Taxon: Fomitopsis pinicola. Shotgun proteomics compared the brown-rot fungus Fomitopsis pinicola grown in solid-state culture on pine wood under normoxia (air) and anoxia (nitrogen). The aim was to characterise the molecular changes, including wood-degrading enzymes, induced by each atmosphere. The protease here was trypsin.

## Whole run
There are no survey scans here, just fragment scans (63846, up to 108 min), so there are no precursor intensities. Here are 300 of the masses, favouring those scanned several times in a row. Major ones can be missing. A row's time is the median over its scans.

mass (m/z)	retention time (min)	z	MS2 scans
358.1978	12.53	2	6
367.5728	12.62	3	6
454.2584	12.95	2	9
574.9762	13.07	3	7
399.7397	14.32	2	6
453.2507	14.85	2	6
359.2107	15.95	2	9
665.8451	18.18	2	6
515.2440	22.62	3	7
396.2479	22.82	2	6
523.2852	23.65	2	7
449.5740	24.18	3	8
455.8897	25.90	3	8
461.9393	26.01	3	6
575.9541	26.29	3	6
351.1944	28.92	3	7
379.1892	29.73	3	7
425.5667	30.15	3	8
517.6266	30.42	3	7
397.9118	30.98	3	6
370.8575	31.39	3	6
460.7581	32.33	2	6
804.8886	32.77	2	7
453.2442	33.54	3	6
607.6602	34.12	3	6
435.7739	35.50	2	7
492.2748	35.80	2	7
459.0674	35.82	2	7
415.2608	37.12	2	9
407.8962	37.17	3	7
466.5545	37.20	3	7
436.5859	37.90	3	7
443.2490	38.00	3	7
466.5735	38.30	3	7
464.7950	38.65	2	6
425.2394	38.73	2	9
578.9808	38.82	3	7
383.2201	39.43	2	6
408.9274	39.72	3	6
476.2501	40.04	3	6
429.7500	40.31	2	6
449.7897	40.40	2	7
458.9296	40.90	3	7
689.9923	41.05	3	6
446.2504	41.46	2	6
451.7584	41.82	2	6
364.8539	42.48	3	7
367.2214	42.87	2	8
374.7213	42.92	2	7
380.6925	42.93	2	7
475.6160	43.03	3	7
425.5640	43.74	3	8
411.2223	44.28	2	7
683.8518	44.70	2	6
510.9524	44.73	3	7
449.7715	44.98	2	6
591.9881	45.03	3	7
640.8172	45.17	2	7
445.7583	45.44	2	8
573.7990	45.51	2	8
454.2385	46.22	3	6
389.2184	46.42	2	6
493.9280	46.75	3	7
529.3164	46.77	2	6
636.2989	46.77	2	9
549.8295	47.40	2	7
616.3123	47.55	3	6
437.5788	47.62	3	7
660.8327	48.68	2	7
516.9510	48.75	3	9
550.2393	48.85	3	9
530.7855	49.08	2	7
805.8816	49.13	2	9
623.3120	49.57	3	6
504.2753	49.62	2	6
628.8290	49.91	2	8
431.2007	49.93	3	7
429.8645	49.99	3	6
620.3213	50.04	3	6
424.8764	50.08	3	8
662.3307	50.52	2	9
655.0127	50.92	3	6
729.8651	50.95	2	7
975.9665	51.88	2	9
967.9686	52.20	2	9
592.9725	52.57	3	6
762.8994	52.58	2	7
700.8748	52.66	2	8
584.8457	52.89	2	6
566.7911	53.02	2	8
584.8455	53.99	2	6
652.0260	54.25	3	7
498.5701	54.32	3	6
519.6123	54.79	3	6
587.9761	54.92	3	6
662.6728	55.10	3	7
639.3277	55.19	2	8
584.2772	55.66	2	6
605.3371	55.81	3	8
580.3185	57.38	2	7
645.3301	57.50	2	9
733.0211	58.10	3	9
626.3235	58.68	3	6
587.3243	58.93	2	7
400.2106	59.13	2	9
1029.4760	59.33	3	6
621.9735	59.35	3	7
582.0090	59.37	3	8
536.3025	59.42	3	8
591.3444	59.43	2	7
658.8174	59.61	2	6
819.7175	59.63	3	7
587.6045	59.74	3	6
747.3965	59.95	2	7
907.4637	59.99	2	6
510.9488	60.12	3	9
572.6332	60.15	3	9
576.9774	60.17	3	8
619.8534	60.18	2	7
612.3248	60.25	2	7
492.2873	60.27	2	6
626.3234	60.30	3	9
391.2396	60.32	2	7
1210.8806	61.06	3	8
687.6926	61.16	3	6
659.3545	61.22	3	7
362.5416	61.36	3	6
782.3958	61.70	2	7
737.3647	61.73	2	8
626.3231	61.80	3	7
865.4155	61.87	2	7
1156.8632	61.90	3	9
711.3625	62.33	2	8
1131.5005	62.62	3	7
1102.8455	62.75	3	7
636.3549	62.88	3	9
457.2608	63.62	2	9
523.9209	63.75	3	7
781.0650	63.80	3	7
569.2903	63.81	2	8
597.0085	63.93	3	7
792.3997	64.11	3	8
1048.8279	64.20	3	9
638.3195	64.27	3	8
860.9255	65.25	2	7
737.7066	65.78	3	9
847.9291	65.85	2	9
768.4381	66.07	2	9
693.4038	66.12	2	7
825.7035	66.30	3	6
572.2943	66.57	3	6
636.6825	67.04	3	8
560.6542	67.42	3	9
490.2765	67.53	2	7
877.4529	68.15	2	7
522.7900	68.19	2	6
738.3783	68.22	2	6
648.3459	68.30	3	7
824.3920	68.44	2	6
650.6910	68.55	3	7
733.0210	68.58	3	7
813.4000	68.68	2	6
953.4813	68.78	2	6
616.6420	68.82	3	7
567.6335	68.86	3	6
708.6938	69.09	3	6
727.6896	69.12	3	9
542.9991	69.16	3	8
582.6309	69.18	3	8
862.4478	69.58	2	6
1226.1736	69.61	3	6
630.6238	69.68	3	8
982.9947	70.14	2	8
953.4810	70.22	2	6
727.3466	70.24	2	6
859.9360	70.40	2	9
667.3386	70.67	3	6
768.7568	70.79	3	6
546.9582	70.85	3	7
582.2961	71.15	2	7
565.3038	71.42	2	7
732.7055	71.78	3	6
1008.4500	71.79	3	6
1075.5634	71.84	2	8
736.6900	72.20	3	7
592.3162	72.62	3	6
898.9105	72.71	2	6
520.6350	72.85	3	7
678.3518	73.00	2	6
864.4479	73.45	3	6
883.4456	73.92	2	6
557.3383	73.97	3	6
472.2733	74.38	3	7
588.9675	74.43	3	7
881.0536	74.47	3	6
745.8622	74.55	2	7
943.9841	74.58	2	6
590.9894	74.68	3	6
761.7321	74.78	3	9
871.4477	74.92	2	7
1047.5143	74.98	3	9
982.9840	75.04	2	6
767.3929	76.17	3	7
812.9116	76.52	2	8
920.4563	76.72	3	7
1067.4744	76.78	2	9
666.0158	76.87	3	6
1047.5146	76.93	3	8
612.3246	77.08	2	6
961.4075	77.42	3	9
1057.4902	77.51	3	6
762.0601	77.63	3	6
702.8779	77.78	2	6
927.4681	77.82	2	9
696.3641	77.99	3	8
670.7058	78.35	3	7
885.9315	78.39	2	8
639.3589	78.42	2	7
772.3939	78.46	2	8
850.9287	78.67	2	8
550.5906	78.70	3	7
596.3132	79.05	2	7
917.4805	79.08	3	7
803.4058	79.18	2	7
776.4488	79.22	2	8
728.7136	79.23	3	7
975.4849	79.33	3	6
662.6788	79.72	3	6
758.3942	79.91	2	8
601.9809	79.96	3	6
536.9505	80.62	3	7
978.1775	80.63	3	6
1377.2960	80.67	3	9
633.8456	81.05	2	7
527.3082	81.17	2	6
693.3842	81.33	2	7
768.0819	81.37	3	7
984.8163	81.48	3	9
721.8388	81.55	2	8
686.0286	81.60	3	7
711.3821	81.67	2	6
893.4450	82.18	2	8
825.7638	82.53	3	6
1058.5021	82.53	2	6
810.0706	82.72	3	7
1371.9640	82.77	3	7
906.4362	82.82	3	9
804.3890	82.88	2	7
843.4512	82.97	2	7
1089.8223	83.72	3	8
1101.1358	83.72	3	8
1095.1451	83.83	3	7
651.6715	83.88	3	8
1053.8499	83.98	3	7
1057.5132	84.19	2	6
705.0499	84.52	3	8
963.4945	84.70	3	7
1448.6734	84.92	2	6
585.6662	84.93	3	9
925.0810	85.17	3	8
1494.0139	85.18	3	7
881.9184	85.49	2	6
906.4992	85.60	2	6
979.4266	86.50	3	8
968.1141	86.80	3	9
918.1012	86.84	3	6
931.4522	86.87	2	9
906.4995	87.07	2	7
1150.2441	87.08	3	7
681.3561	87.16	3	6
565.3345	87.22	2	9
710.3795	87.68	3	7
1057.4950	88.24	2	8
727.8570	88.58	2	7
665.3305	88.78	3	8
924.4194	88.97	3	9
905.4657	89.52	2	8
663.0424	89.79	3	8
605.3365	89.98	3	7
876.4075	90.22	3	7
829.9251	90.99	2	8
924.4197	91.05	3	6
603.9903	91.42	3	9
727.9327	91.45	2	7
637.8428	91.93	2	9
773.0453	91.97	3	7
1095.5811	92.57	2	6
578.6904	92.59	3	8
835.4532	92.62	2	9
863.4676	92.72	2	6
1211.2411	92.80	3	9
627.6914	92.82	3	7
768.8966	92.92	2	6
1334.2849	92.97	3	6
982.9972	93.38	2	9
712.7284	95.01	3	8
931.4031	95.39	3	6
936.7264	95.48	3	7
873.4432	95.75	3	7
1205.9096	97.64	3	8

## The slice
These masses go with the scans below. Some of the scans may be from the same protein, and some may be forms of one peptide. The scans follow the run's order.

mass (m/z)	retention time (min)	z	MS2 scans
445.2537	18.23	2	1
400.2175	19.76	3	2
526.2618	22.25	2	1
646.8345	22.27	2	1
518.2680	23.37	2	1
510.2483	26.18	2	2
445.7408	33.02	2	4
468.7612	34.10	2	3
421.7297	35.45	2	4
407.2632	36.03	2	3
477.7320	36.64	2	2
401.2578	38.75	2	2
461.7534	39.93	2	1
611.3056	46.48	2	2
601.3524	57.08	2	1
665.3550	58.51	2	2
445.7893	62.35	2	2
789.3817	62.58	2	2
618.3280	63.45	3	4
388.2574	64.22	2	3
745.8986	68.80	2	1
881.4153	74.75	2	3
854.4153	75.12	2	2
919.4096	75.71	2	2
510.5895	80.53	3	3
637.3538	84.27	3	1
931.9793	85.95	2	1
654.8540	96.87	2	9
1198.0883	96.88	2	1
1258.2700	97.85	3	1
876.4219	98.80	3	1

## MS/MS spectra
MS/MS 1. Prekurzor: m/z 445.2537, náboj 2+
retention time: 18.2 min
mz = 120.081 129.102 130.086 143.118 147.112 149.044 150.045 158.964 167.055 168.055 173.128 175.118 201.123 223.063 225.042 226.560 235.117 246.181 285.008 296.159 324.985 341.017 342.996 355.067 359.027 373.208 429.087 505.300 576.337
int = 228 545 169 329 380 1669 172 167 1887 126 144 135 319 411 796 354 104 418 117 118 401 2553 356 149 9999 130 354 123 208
Top candidate: EALAASTVK, probability 90%
Peak assignments: 129.102 y(1)-H2O, 130.086 y(1)-NH3, 147.112 y(1), 246.181 y(2), 296.159 b(3)-H2O, 505.300 y(5), 576.337 y(6)

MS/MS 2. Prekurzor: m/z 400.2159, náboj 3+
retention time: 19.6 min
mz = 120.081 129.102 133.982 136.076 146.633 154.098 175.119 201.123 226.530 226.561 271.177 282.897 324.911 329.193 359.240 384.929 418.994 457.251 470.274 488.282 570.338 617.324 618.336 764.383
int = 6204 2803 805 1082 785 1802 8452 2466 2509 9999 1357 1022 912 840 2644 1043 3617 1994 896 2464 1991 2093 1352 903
Top candidate: unidentified

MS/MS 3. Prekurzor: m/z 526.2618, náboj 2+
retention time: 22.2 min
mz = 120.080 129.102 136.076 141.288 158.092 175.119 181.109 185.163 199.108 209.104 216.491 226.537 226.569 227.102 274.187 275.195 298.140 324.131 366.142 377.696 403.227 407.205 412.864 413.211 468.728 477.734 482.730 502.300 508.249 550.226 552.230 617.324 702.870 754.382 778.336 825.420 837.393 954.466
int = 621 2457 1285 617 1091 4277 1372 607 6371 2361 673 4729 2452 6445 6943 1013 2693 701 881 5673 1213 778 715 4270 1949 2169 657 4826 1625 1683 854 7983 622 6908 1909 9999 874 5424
Top candidate: PEAHDVEVR, probability 99%
Peak assignments: 158.092 y(1)-NH3, 175.119 y(1), 181.109 AH-CO internal, 199.108 a(2), 209.104 AH internal, 227.102 b(2), 274.187 y(2), 298.140 b(3), 324.131 AHD internal, 377.696 y(6)^2, 403.227 y(3), 413.211 y(7)^2, 468.728 y(8)-H2O^2, 477.734 y(8)^2, 502.300 y(4), 550.226 b(5), 617.324 y(5), 754.382 y(6), 778.336 b(7), 825.420 y(7), 954.466 y(8)

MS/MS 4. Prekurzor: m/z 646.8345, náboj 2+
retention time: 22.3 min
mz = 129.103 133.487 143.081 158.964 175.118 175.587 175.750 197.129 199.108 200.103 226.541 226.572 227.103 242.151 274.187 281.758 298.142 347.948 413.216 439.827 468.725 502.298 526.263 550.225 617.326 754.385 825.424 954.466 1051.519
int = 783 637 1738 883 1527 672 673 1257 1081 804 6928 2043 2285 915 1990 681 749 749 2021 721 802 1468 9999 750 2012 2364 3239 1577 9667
Against scan 3, the neutral mass is about 241.15 Da heavier. Shared peaks include that scan's y(1), y(2), y(4), y(5), y(6), y(7), y(7)^2 and y(8).
Top candidate: AAVPEAHDVEVR, probability 99%
Peak assignments: 143.081 b(2), 175.118 y(1), 197.129 VP internal, 199.108 PE-CO internal, 227.103 PE internal, 242.151 b(3), 274.187 y(2), 298.142 PEA internal, 413.216 y(7)^2, 502.298 y(4), 526.263 y(9)^2, 550.225 PEAHD internal, 617.326 y(5), 754.385 y(6), 825.424 y(7), 954.466 y(8), 1051.519 y(9)

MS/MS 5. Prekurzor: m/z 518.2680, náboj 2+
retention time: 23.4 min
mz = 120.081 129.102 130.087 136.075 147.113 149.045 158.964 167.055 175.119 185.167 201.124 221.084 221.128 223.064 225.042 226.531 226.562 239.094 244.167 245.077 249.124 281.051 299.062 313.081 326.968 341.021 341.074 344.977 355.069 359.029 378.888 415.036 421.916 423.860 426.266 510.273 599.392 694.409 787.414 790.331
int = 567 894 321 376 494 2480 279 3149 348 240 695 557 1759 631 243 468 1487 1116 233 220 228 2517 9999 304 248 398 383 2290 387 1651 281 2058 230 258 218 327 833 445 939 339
Top candidate: no confident match

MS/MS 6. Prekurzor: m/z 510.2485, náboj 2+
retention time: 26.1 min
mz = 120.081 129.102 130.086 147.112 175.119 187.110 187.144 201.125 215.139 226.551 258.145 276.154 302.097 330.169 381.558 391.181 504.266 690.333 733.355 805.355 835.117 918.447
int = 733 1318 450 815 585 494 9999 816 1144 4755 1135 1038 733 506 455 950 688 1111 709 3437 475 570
Top candidate: TLDADIDEK, probability 99%
Peak assignments: 129.102 y(1)-H2O, 130.086 y(1)-NH3, 147.112 y(1), 187.144 a(2), 215.139 b(2), 258.145 y(2)-H2O, 276.154 y(2), 302.097 DAD internal, 330.169 b(3), 391.181 y(3), 504.266 y(4), 690.333 y(6), 805.355 y(7), 918.447 y(8)

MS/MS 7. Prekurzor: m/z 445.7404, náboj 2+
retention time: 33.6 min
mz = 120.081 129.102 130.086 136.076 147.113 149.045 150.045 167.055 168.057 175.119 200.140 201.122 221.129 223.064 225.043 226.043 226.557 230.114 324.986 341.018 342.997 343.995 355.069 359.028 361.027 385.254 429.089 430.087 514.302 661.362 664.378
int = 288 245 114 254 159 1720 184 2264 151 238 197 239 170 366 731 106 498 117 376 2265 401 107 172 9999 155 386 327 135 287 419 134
Top candidate: AGTFEPLR, probability 90%
Peak assignments: 120.081 immonium F, 175.119 y(1), 230.114 b(3), 385.254 y(3), 514.302 y(4), 661.362 y(5)

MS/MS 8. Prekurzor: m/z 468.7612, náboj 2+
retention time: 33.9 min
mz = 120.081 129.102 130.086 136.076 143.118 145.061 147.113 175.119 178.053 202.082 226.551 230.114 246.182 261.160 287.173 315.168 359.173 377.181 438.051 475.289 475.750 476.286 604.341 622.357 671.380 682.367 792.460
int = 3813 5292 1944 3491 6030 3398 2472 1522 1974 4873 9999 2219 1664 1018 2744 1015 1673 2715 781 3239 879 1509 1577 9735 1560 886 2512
Top candidate: SGGIFTQVK, probability 99%
Peak assignments: 120.081 immonium F, 129.102 y(1)-H2O, 130.086 y(1)-NH3, 145.061 b(2), 147.113 y(1), 202.082 b(3), 230.114 TQ internal, 246.182 y(2), 261.160 IF internal, 287.173 a(4), 315.168 b(4), 359.173 FTQ-H2O internal, 377.181 FTQ internal, 475.289 y(4), 604.341 y(5)-H2O, 622.357 y(5), 792.460 y(7)

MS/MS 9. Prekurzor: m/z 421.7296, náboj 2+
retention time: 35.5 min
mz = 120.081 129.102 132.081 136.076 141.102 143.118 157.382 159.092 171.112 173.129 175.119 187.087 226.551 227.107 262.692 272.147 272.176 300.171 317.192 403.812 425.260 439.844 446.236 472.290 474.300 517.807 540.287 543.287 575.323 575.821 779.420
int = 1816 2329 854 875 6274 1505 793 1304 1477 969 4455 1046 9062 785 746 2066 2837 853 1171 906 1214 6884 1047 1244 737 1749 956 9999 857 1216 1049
Top candidate: LWPEAAR, probability 90%
Peak assignments: 159.092 immonium W, 175.119 y(1), 272.147 y(5)^2, 272.176 a(2), 300.171 b(2), 317.192 y(3), 446.236 y(4), 543.287 y(5)

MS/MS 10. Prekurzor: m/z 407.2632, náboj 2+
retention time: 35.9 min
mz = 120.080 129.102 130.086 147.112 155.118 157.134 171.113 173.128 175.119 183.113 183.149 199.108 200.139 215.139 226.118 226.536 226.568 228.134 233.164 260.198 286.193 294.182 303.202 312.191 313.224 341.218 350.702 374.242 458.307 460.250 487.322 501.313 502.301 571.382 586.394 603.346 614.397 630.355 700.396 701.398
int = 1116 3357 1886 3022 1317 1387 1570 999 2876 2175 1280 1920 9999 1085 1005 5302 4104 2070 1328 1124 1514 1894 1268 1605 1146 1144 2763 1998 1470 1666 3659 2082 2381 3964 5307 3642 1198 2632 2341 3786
Top candidate: NIVLAGVK, probability 99%
Peak assignments: 129.102 y(1)-H2O, 130.086 y(1)-NH3, 147.112 y(1), 200.139 a(2), 228.134 b(2), 303.202 y(3), 341.218 VLAG internal, 374.242 y(4), 487.322 y(5), 586.394 y(6)
Looks chimeric with: IPTLVDR (2+, m/z 407.25): 175.119 y(1), 312.191 b(3), 502.301 y(4), 603.346 y(5), 700.396 y(6)

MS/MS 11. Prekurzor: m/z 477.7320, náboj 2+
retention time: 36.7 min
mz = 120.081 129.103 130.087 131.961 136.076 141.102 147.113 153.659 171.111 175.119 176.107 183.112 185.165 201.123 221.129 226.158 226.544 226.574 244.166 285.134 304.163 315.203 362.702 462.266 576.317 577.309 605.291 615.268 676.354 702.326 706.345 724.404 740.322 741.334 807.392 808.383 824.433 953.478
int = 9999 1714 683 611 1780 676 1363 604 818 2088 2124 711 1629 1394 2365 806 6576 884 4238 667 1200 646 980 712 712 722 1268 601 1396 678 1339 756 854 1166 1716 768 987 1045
Top candidate: FTEDFAPK, probability 99%
Peak assignments: 120.081 immonium F, 129.103 y(1)-H2O, 130.087 y(1)-NH3, 147.113 y(1), 221.129 a(2), 226.158 y(2)-H2O, 244.166 y(2), 315.203 y(3), 462.266 y(4), 577.309 y(5), 706.345 y(6), 807.392 y(7)

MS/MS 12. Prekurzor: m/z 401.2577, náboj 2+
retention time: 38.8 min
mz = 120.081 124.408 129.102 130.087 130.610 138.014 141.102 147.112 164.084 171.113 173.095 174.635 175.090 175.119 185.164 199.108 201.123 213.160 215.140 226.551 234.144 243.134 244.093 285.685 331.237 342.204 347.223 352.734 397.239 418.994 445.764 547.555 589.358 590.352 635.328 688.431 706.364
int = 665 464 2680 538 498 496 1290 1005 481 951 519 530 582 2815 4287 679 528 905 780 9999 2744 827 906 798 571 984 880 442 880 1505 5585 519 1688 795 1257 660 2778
Top candidate: LVELISK, probability 98%
Peak assignments: 129.102 y(1)-H2O, 130.087 y(1)-NH3, 147.112 y(1), 185.164 a(2), 213.160 b(2), 234.144 y(2), 342.204 b(3), 347.223 y(3), 589.358 y(5), 688.431 y(6)

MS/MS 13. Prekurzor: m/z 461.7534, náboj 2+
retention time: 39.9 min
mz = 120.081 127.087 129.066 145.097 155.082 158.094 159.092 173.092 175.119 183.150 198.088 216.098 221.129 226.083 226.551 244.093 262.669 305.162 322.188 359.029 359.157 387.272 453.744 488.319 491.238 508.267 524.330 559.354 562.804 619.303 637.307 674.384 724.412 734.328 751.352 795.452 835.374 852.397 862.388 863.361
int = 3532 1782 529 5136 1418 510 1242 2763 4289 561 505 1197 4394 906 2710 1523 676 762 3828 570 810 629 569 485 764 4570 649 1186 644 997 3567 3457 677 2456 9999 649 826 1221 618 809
Top candidate: TFDATVIR, probability 99%
Peak assignments: 120.081 immonium F, 158.094 y(1)-NH3, 175.119 y(1), 221.129 a(2), 387.272 y(3), 488.319 y(4), 559.354 y(5), 674.384 y(6)

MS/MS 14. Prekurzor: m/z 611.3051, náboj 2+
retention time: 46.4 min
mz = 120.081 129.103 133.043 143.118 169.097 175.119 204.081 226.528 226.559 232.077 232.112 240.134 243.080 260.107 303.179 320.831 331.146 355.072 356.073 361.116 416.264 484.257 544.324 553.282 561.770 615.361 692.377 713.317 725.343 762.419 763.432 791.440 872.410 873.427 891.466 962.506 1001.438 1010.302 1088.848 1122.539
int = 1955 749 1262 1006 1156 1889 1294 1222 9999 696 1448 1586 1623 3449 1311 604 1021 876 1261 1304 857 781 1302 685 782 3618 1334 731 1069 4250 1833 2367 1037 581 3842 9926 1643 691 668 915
Top candidate: VC[Carbamidomethyl]AEFAQLGAR, probability 99%
Peak assignments: 120.081 immonium F, 133.043 immonium C(cam), 175.119 y(1), 204.081 C[Carbamidomethyl]A-CO internal, 232.077 C[Carbamidomethyl]A internal, 232.112 a(2), 260.107 b(2), 303.179 y(3), 331.146 b(3), 361.116 C[Carbamidomethyl]AE internal, 416.264 y(4), 544.324 y(5), 561.770 y(10)^2, 615.361 y(6), 762.419 y(7), 891.466 y(8), 962.506 y(9), 1122.539 y(10)

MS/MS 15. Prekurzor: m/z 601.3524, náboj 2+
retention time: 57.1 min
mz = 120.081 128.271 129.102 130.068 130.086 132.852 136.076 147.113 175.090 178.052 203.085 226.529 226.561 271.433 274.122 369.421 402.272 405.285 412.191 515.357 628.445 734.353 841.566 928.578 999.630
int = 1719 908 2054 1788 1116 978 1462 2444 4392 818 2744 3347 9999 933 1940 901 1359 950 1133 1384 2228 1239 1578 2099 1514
Top candidate: MAASNVLIVGVK, probability 99%
Peak assignments: 129.102 y(1)-H2O, 130.086 y(1)-NH3, 147.113 y(1), 175.090 a(2), 203.085 b(2), 274.122 b(3), 402.272 y(4), 515.357 y(5), 628.445 y(6), 928.578 y(9), 999.630 y(10)

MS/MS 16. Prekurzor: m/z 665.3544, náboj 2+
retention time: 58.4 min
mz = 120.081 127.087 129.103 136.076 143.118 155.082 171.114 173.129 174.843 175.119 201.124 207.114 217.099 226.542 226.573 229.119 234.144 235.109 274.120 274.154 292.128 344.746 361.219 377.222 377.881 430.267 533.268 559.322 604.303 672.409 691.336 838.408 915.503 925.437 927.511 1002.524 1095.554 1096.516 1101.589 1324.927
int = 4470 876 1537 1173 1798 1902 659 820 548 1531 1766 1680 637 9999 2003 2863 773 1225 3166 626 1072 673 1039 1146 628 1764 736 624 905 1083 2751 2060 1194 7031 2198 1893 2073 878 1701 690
Top candidate: VEVSNELAEAIR, probability 99%
Peak assignments: 175.119 y(1), 201.124 a(2), 229.119 b(2), 559.322 y(5), 672.409 y(6), 1002.524 y(9), 1101.589 y(10)

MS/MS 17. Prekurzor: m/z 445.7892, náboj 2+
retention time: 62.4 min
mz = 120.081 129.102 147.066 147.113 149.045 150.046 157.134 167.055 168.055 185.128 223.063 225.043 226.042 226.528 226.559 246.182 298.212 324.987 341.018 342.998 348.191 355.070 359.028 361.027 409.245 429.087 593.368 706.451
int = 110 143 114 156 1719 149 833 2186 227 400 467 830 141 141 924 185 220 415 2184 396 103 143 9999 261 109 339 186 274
Top candidate: ALLALYVK, probability 90%
Peak assignments: 129.102 y(1)-H2O, 147.113 y(1), 157.134 a(2), 185.128 b(2), 246.182 y(2), 298.212 b(3), 409.245 y(3), 593.368 y(5), 706.451 y(6)

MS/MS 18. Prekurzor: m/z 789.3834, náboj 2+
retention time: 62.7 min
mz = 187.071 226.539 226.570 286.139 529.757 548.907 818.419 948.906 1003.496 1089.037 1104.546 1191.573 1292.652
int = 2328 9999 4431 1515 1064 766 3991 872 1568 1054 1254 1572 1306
Top candidate: DAVTSTGQPFWSGPK, probability 90%
Peak assignments: 187.071 b(2), 286.139 b(3), 818.419 y(7), 1003.496 y(9), 1104.546 y(10), 1191.573 y(11)

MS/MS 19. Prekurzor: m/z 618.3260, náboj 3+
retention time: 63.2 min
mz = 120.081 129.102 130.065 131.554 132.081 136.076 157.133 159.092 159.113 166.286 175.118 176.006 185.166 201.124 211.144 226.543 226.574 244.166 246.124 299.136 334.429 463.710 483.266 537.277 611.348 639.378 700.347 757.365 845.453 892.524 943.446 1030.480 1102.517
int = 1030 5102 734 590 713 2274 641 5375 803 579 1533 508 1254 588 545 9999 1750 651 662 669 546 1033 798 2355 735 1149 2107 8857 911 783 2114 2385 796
Top candidate: VLKPGGSLASWGYSQFR, probability 90%
Peak assignments: 120.081 immonium F, 136.076 immonium Y, 159.092 immonium W, 175.118 y(1), 185.166 a(2), 201.124 SL internal, 211.144 b(4)-NH3^2, 299.136 PGGS internal, 463.710 y(7)-NH3^2, 537.277 y(4), 639.378 b(7), 700.347 y(5), 757.365 y(6), 892.524 b(10)-H2O, 943.446 y(7), 1030.480 y(8)

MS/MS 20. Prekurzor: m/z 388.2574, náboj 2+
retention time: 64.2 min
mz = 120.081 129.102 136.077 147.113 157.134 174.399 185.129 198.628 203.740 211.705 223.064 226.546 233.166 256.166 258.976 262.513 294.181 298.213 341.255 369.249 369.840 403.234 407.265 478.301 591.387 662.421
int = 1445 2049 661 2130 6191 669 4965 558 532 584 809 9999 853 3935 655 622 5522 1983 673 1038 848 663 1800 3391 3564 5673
Top candidate: IAIALFK, probability 95%
Peak assignments: 120.081 immonium F, 129.102 y(1)-H2O, 147.113 y(1), 157.134 a(2), 185.129 b(2), 256.166 AIA internal, 294.181 y(2), 298.213 b(3), 341.255 a(4), 369.249 b(4), 407.265 y(3), 478.301 y(4), 591.387 y(5), 662.421 y(6)

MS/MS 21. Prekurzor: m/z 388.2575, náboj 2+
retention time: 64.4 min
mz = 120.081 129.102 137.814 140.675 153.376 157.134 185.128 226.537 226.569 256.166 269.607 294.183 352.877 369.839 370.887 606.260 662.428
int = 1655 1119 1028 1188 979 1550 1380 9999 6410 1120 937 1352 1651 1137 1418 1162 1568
The same precursor as scan 20 and at about the same time. The peaks in common include that scan's b(2), y(2) and y(6).
Top candidate: IAIALFK, probability 60%
Peak assignments: 120.081 immonium F, 129.102 y(1)-H2O, 157.134 a(2), 185.128 b(2), 256.166 AIA internal, 294.183 y(2), 662.428 y(6)

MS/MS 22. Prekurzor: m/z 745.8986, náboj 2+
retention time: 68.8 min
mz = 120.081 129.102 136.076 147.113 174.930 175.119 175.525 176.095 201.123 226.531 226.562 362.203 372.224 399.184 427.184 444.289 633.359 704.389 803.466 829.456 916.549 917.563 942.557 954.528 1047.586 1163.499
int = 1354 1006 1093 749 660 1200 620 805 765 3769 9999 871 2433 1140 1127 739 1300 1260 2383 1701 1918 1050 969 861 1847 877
Top candidate: QSDIMIVAGTLTNK, probability 99%
Peak assignments: 129.102 y(1)-H2O, 147.113 y(1), 362.203 y(3), 427.184 b(4)-NH3, 633.359 y(6), 704.389 y(7), 803.466 y(8), 916.549 y(9), 1047.586 y(10)

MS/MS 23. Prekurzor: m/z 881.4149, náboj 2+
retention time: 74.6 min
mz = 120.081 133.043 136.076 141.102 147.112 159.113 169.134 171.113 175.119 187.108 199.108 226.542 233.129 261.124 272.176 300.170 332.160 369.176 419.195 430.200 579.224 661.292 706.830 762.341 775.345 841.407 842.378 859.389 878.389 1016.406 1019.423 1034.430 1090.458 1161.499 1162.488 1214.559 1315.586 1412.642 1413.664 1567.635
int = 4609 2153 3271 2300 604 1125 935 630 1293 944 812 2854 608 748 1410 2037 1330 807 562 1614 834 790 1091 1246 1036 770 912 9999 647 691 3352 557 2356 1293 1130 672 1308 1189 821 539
Top candidate: SVYPTDEEYFADVVK, probability 90%
Peak assignments: 120.081 immonium F, 136.076 immonium Y, 147.112 y(1), 159.113 a(2), 187.108 b(2), 332.160 b(3)-H2O, 706.830 y(12)^2, 1214.559 y(10), 1315.586 y(11), 1412.642 y(12)
Looks chimeric with: IWPYASC[Carbamidomethyl]PVGDSFAAC[Carbamidomethyl]PTNENER (3+, m/z 881.05): 175.119 y(1), 300.170 b(2), 661.292 y(5), 762.341 y(6), 859.389 y(7), 878.389 b(7), 1019.423 y(8), 1090.458 y(9), 1161.499 y(10), 1567.635 y(14)

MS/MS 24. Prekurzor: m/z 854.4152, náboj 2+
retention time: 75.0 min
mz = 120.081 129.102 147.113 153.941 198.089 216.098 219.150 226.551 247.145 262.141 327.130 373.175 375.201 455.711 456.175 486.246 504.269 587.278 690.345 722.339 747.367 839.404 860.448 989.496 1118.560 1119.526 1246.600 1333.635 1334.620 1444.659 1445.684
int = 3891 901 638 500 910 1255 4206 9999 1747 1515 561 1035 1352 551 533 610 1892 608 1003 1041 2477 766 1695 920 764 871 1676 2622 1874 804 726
Top candidate: FVQSGAEELGWLEDK, probability 99%
Peak assignments: 120.081 immonium F, 129.102 y(1)-H2O, 147.113 y(1), 198.089 QS-H2O internal, 216.098 QS internal, 219.150 a(2), 247.145 b(2), 262.141 y(2), 373.175 y(3)-H2O, 375.201 b(3), 504.269 y(4), 690.345 y(5), 722.339 y(13)-H2O^2, 747.367 y(6), 860.448 y(7), 989.496 y(8), 1246.600 y(11), 1333.635 y(12), 1444.659 y(13)-NH3

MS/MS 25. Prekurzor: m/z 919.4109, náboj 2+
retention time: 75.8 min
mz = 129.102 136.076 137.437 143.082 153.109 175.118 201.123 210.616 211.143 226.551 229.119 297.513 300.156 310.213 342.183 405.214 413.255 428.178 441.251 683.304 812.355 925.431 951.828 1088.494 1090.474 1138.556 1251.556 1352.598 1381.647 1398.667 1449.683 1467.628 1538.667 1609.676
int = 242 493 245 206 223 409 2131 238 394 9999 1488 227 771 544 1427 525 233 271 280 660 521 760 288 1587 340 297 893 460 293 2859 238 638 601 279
Top candidate: DIAADTYYLEYDTER, probability 99%
Peak assignments: 136.076 immonium Y, 175.118 y(1), 201.123 a(2), 229.119 b(2), 300.156 b(3), 405.214 y(3), 683.304 y(5), 812.355 y(6), 925.431 y(7), 1088.494 y(8), 1251.556 y(9), 1352.598 y(10), 1467.628 y(11), 1538.667 y(12)
Looks chimeric with: MPIVPYSGATSLEGNFR (2+, m/z 919.96): 342.183 b(3), 441.251 b(4), 1138.556 y(11), 1398.667 y(13)

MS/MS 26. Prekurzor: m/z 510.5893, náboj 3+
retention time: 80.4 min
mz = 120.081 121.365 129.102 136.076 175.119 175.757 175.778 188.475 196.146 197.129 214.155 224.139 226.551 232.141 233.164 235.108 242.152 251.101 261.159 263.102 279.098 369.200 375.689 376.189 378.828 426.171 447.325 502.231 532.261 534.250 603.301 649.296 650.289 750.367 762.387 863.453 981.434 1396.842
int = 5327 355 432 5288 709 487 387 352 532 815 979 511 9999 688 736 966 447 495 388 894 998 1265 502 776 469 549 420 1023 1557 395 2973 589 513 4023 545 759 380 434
Top candidate: QLYDFLFAYHGR, probability 95%; or QLYDFIFAYHGR, probability 5%
These differ only by I and L, which have the same mass.
Peak assignments, taking the likeliest candidate: 120.081 immonium F, 136.076 immonium Y, 175.119 y(1), 214.155 a(2), 224.139 b(2)-H2O, 232.141 y(2), 233.164 FL-CO internal, 235.108 AY internal, 242.152 b(2), 251.101 YD-CO internal, 261.159 FL internal, 263.102 DF internal, 279.098 YD internal, 369.200 y(3), 375.689 y(6)^2, 376.189 DFL internal, 502.231 b(4)-H2O, 532.261 y(4), 603.301 y(5), 649.296 b(5)-H2O, 650.289 b(5)-NH3, 750.367 y(6), 762.387 b(6)-H2O, 863.453 y(7)

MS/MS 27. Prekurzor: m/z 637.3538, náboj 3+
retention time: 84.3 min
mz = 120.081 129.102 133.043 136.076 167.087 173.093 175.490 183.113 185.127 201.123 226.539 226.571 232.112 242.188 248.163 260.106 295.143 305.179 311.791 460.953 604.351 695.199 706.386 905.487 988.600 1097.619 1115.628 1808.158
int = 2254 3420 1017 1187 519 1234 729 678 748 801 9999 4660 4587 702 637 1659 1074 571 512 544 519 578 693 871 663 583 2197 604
Top candidate: C[Carbamidomethyl]VFFLKPLLESGTLGTK, probability 90%
Peak assignments: 120.081 immonium F, 129.102 y(1)-H2O, 133.043 a(1), 201.123 y(4)-NH3^2, 232.112 a(2), 248.163 y(2), 260.106 b(2), 305.179 y(3), 905.487 y(9), 1097.619 y(11)-H2O, 1115.628 y(11)

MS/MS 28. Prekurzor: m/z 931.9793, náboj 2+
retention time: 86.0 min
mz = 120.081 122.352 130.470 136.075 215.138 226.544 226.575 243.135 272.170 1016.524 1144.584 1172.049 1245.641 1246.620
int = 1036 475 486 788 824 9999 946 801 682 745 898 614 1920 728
Top candidate: ELFDITQTIDTSGAVPR, probability 90%
Peak assignments: 120.081 immonium F, 215.138 a(2), 243.135 b(2), 272.170 y(2), 1016.524 y(10), 1144.584 y(11), 1245.641 y(12)

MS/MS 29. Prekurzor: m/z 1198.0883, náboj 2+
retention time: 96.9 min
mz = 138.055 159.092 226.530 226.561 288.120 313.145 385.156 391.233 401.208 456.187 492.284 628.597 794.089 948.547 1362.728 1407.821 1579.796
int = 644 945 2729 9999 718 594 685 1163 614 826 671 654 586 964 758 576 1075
Top candidate: WDTALDLGC[Carbamidomethyl]GTGQATLELTPFK selected as M+1, probability 60%
Peak assignments: 159.092 immonium W, 288.120 DTA internal, 385.156 b(3)-H2O, 391.233 y(3), 401.208 DTAL internal, 456.187 b(4)-H2O, 492.284 y(4), 948.547 y(8), 1362.728 y(13), 1579.796 y(15)

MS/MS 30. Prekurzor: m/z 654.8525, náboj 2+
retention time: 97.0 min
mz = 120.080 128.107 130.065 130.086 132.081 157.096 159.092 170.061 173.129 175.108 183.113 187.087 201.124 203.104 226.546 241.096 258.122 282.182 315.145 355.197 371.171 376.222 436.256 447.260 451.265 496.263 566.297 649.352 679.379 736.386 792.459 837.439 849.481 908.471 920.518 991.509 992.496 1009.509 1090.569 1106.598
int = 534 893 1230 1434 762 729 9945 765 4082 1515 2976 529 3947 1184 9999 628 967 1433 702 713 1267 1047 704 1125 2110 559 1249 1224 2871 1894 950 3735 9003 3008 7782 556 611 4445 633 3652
Top candidate: TTWAGLLDYLR, probability 99%
Peak assignments: 159.092 immonium W, 175.108 a(2), 203.104 b(2), 258.122 WA internal, 315.145 WAG internal, 371.171 b(3)-H2O, 451.265 y(3), 566.297 y(4), 679.379 y(5), 792.459 y(6), 849.481 y(7), 920.518 y(8), 1106.598 y(9)

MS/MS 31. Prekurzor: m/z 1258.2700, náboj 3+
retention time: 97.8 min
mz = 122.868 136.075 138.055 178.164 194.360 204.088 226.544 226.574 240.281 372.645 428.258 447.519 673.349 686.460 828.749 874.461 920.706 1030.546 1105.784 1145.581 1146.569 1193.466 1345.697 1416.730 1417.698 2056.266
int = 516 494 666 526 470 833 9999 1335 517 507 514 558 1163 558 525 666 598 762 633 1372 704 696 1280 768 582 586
Top candidate: ISSKQEPVGPDTENVYDSDFFASIDGVTNALDNVK selected as M+1, probability 60%
Peak assignments: 136.075 immonium Y, 673.349 b(6), 874.461 y(8), 1030.546 y(10), 1145.581 y(11), 1345.697 y(13), 1416.730 y(14)

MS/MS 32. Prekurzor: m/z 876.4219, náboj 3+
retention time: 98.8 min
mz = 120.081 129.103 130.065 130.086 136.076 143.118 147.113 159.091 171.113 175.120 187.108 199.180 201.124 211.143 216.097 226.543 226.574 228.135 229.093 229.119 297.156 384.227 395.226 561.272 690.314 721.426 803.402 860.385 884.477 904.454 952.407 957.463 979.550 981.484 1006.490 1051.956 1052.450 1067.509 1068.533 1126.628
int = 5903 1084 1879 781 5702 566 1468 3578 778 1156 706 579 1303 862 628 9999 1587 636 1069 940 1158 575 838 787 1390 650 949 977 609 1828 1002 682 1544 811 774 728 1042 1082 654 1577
Top candidate: unassigned

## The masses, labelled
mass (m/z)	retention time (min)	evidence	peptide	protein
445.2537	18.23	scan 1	EALAASTVK	Phospholipid/glycerol acyltransferase domain-containing protein (S8EPE5)
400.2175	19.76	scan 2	not assigned	-
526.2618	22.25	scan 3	PEAHDVEVR	Methyltransferase type 11 domain-containing protein (S8FMF8)
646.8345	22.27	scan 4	AAVPEAHDVEVR	Methyltransferase type 11 domain-containing protein (S8FMF8)
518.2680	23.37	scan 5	not assigned	-
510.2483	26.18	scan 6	TLDADIDEK	Ubiquitin-activating enzyme E1 1 (S8EFE0)
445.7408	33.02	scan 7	AGTFEPLR	Cobalamin-independent methionine synthase MetE C-terminal/archaeal domain-containing protein (S8FE31)
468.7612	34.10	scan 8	SGGIFTQVK	Ubiquitin-activating enzyme E1 1 (S8EFE0)
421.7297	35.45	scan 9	LWPEAAR	Methyltransferase type 11 domain-containing protein (S8FMF8)
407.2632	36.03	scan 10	NIVLAGVK	Ubiquitin-activating enzyme E1 1 (S8EFE0)
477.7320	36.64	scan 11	FTEDFAPK	Phospholipid/glycerol acyltransferase domain-containing protein (S8EPE5)
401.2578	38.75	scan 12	LVELISK	Ubiquitin-activating enzyme E1 1 (S8EFE0)
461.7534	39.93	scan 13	TFDATVIR	Transcription factor (A0A165MPC0)
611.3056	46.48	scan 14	VC[Carbamidomethyl]AEFAQLGAR	tripeptidyl-peptidase II (S8E669)
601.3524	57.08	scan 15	MAASNVLIVGVK	Ubiquitin-activating enzyme E1 1 (S8EFE0)
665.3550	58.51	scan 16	VEVSNELAEAIR	Phospholipid/glycerol acyltransferase domain-containing protein (S8EPE5)
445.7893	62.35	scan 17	ALLALYVK	Cobalamin-independent methionine synthase MetE C-terminal/archaeal domain-containing protein (S8FE31)
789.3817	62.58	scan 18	DAVTSTGQPFWSGPK	Ubiquitin-activating enzyme E1 1 (S8EFE0)
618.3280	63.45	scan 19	VLKPGGSLASWGYSQFR	Methyltransferase type 11 domain-containing protein (S8FMF8)
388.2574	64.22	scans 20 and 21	IAIALFK	Cobalamin-independent methionine synthase MetE C-terminal/archaeal domain-containing protein (S8FE31)
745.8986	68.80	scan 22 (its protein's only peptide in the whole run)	QSDIMIVAGTLTNK	NADH:ubiquinone oxidoreductase-like 20kDa subunit domain-containing protein (S8EIC3) (rests on one peptide)
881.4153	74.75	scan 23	SVYPTDEEYFADVVK	Cobalamin-independent methionine synthase MetE C-terminal/archaeal domain-containing protein (S8FE31)
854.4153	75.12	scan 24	FVQSGAEELGWLEDK	Methyltransferase type 11 domain-containing protein (S8FMF8)
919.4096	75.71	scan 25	DIAADTYYLEYDTER	Cobalamin-independent methionine synthase MetE C-terminal/archaeal domain-containing protein (S8FE31)
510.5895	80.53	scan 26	QLYDFLFAYHGR	Methyltransferase type 11 domain-containing protein (S8FMF8)
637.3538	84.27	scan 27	C[Carbamidomethyl]VFFLKPLLESGTLGTK	Ubiquitin-activating enzyme E1 1 (S8EFE0)
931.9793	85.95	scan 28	ELFDITQTIDTSGAVPR	Leo1-domain-containing protein (A0A165KH64)
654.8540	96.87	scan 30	TTWAGLLDYLR	Methyltransferase type 11 domain-containing protein (S8FMF8)
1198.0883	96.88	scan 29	WDTALDLGC[Carbamidomethyl]GTGQATLELTPFK selected as M+1 (uncertain)	Methyltransferase type 11 domain-containing protein (S8FMF8), if the peptide is right
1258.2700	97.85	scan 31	ISSKQEPVGPDTENVYDSDFFASIDGVTNALDNVK selected as M+1 (uncertain)	Ubiquitin-activating enzyme E1 1 (S8EFE0), if the peptide is right
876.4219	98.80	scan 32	not assigned	-

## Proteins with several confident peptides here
- Scans 1, 11 and 16: 3 peptides of Phospholipid/glycerol acyltransferase domain-containing protein (FOMPIDRAFT_1154639, S8EPE5, Fomitopsis schrenkii). These scans cover residues 134-141, 452-460 and 559-570 of its 779 residues.
- Scans 3, 4, 9, 19, 24, 26 and 30: 7 peptides of Methyltransferase type 11 domain-containing protein (FOMPIDRAFT_1118218, S8FMF8, Fomitopsis schrenkii). These scans cover residues 24-35, 95-109, 128-151, 233-243 and 253-264 of its 303 residues. Scan 29 may belong here too.
- Scans 6, 8, 10, 12, 15, 18 and 27: 7 peptides of Ubiquitin-activating enzyme E1 1 (FOMPIDRAFT_1022284, S8EFE0, Fomitopsis schrenkii). These scans cover residues 32-43, 52-59, 254-262, 330-338, 545-561, 688-702 and 969-975 of its 1008 residues. Scan 31 may belong here too.
- Scans 7, 17, 20, 23 and 25: 5 peptides of Cobalamin-independent methionine synthase MetE C-terminal/archaeal domain-containing protein (FOMPIDRAFT_1024052, S8FE31, Fomitopsis schrenkii). These scans cover residues 173-187, 232-239 and 277-306 of its 399 residues. Scan 21 may belong here too.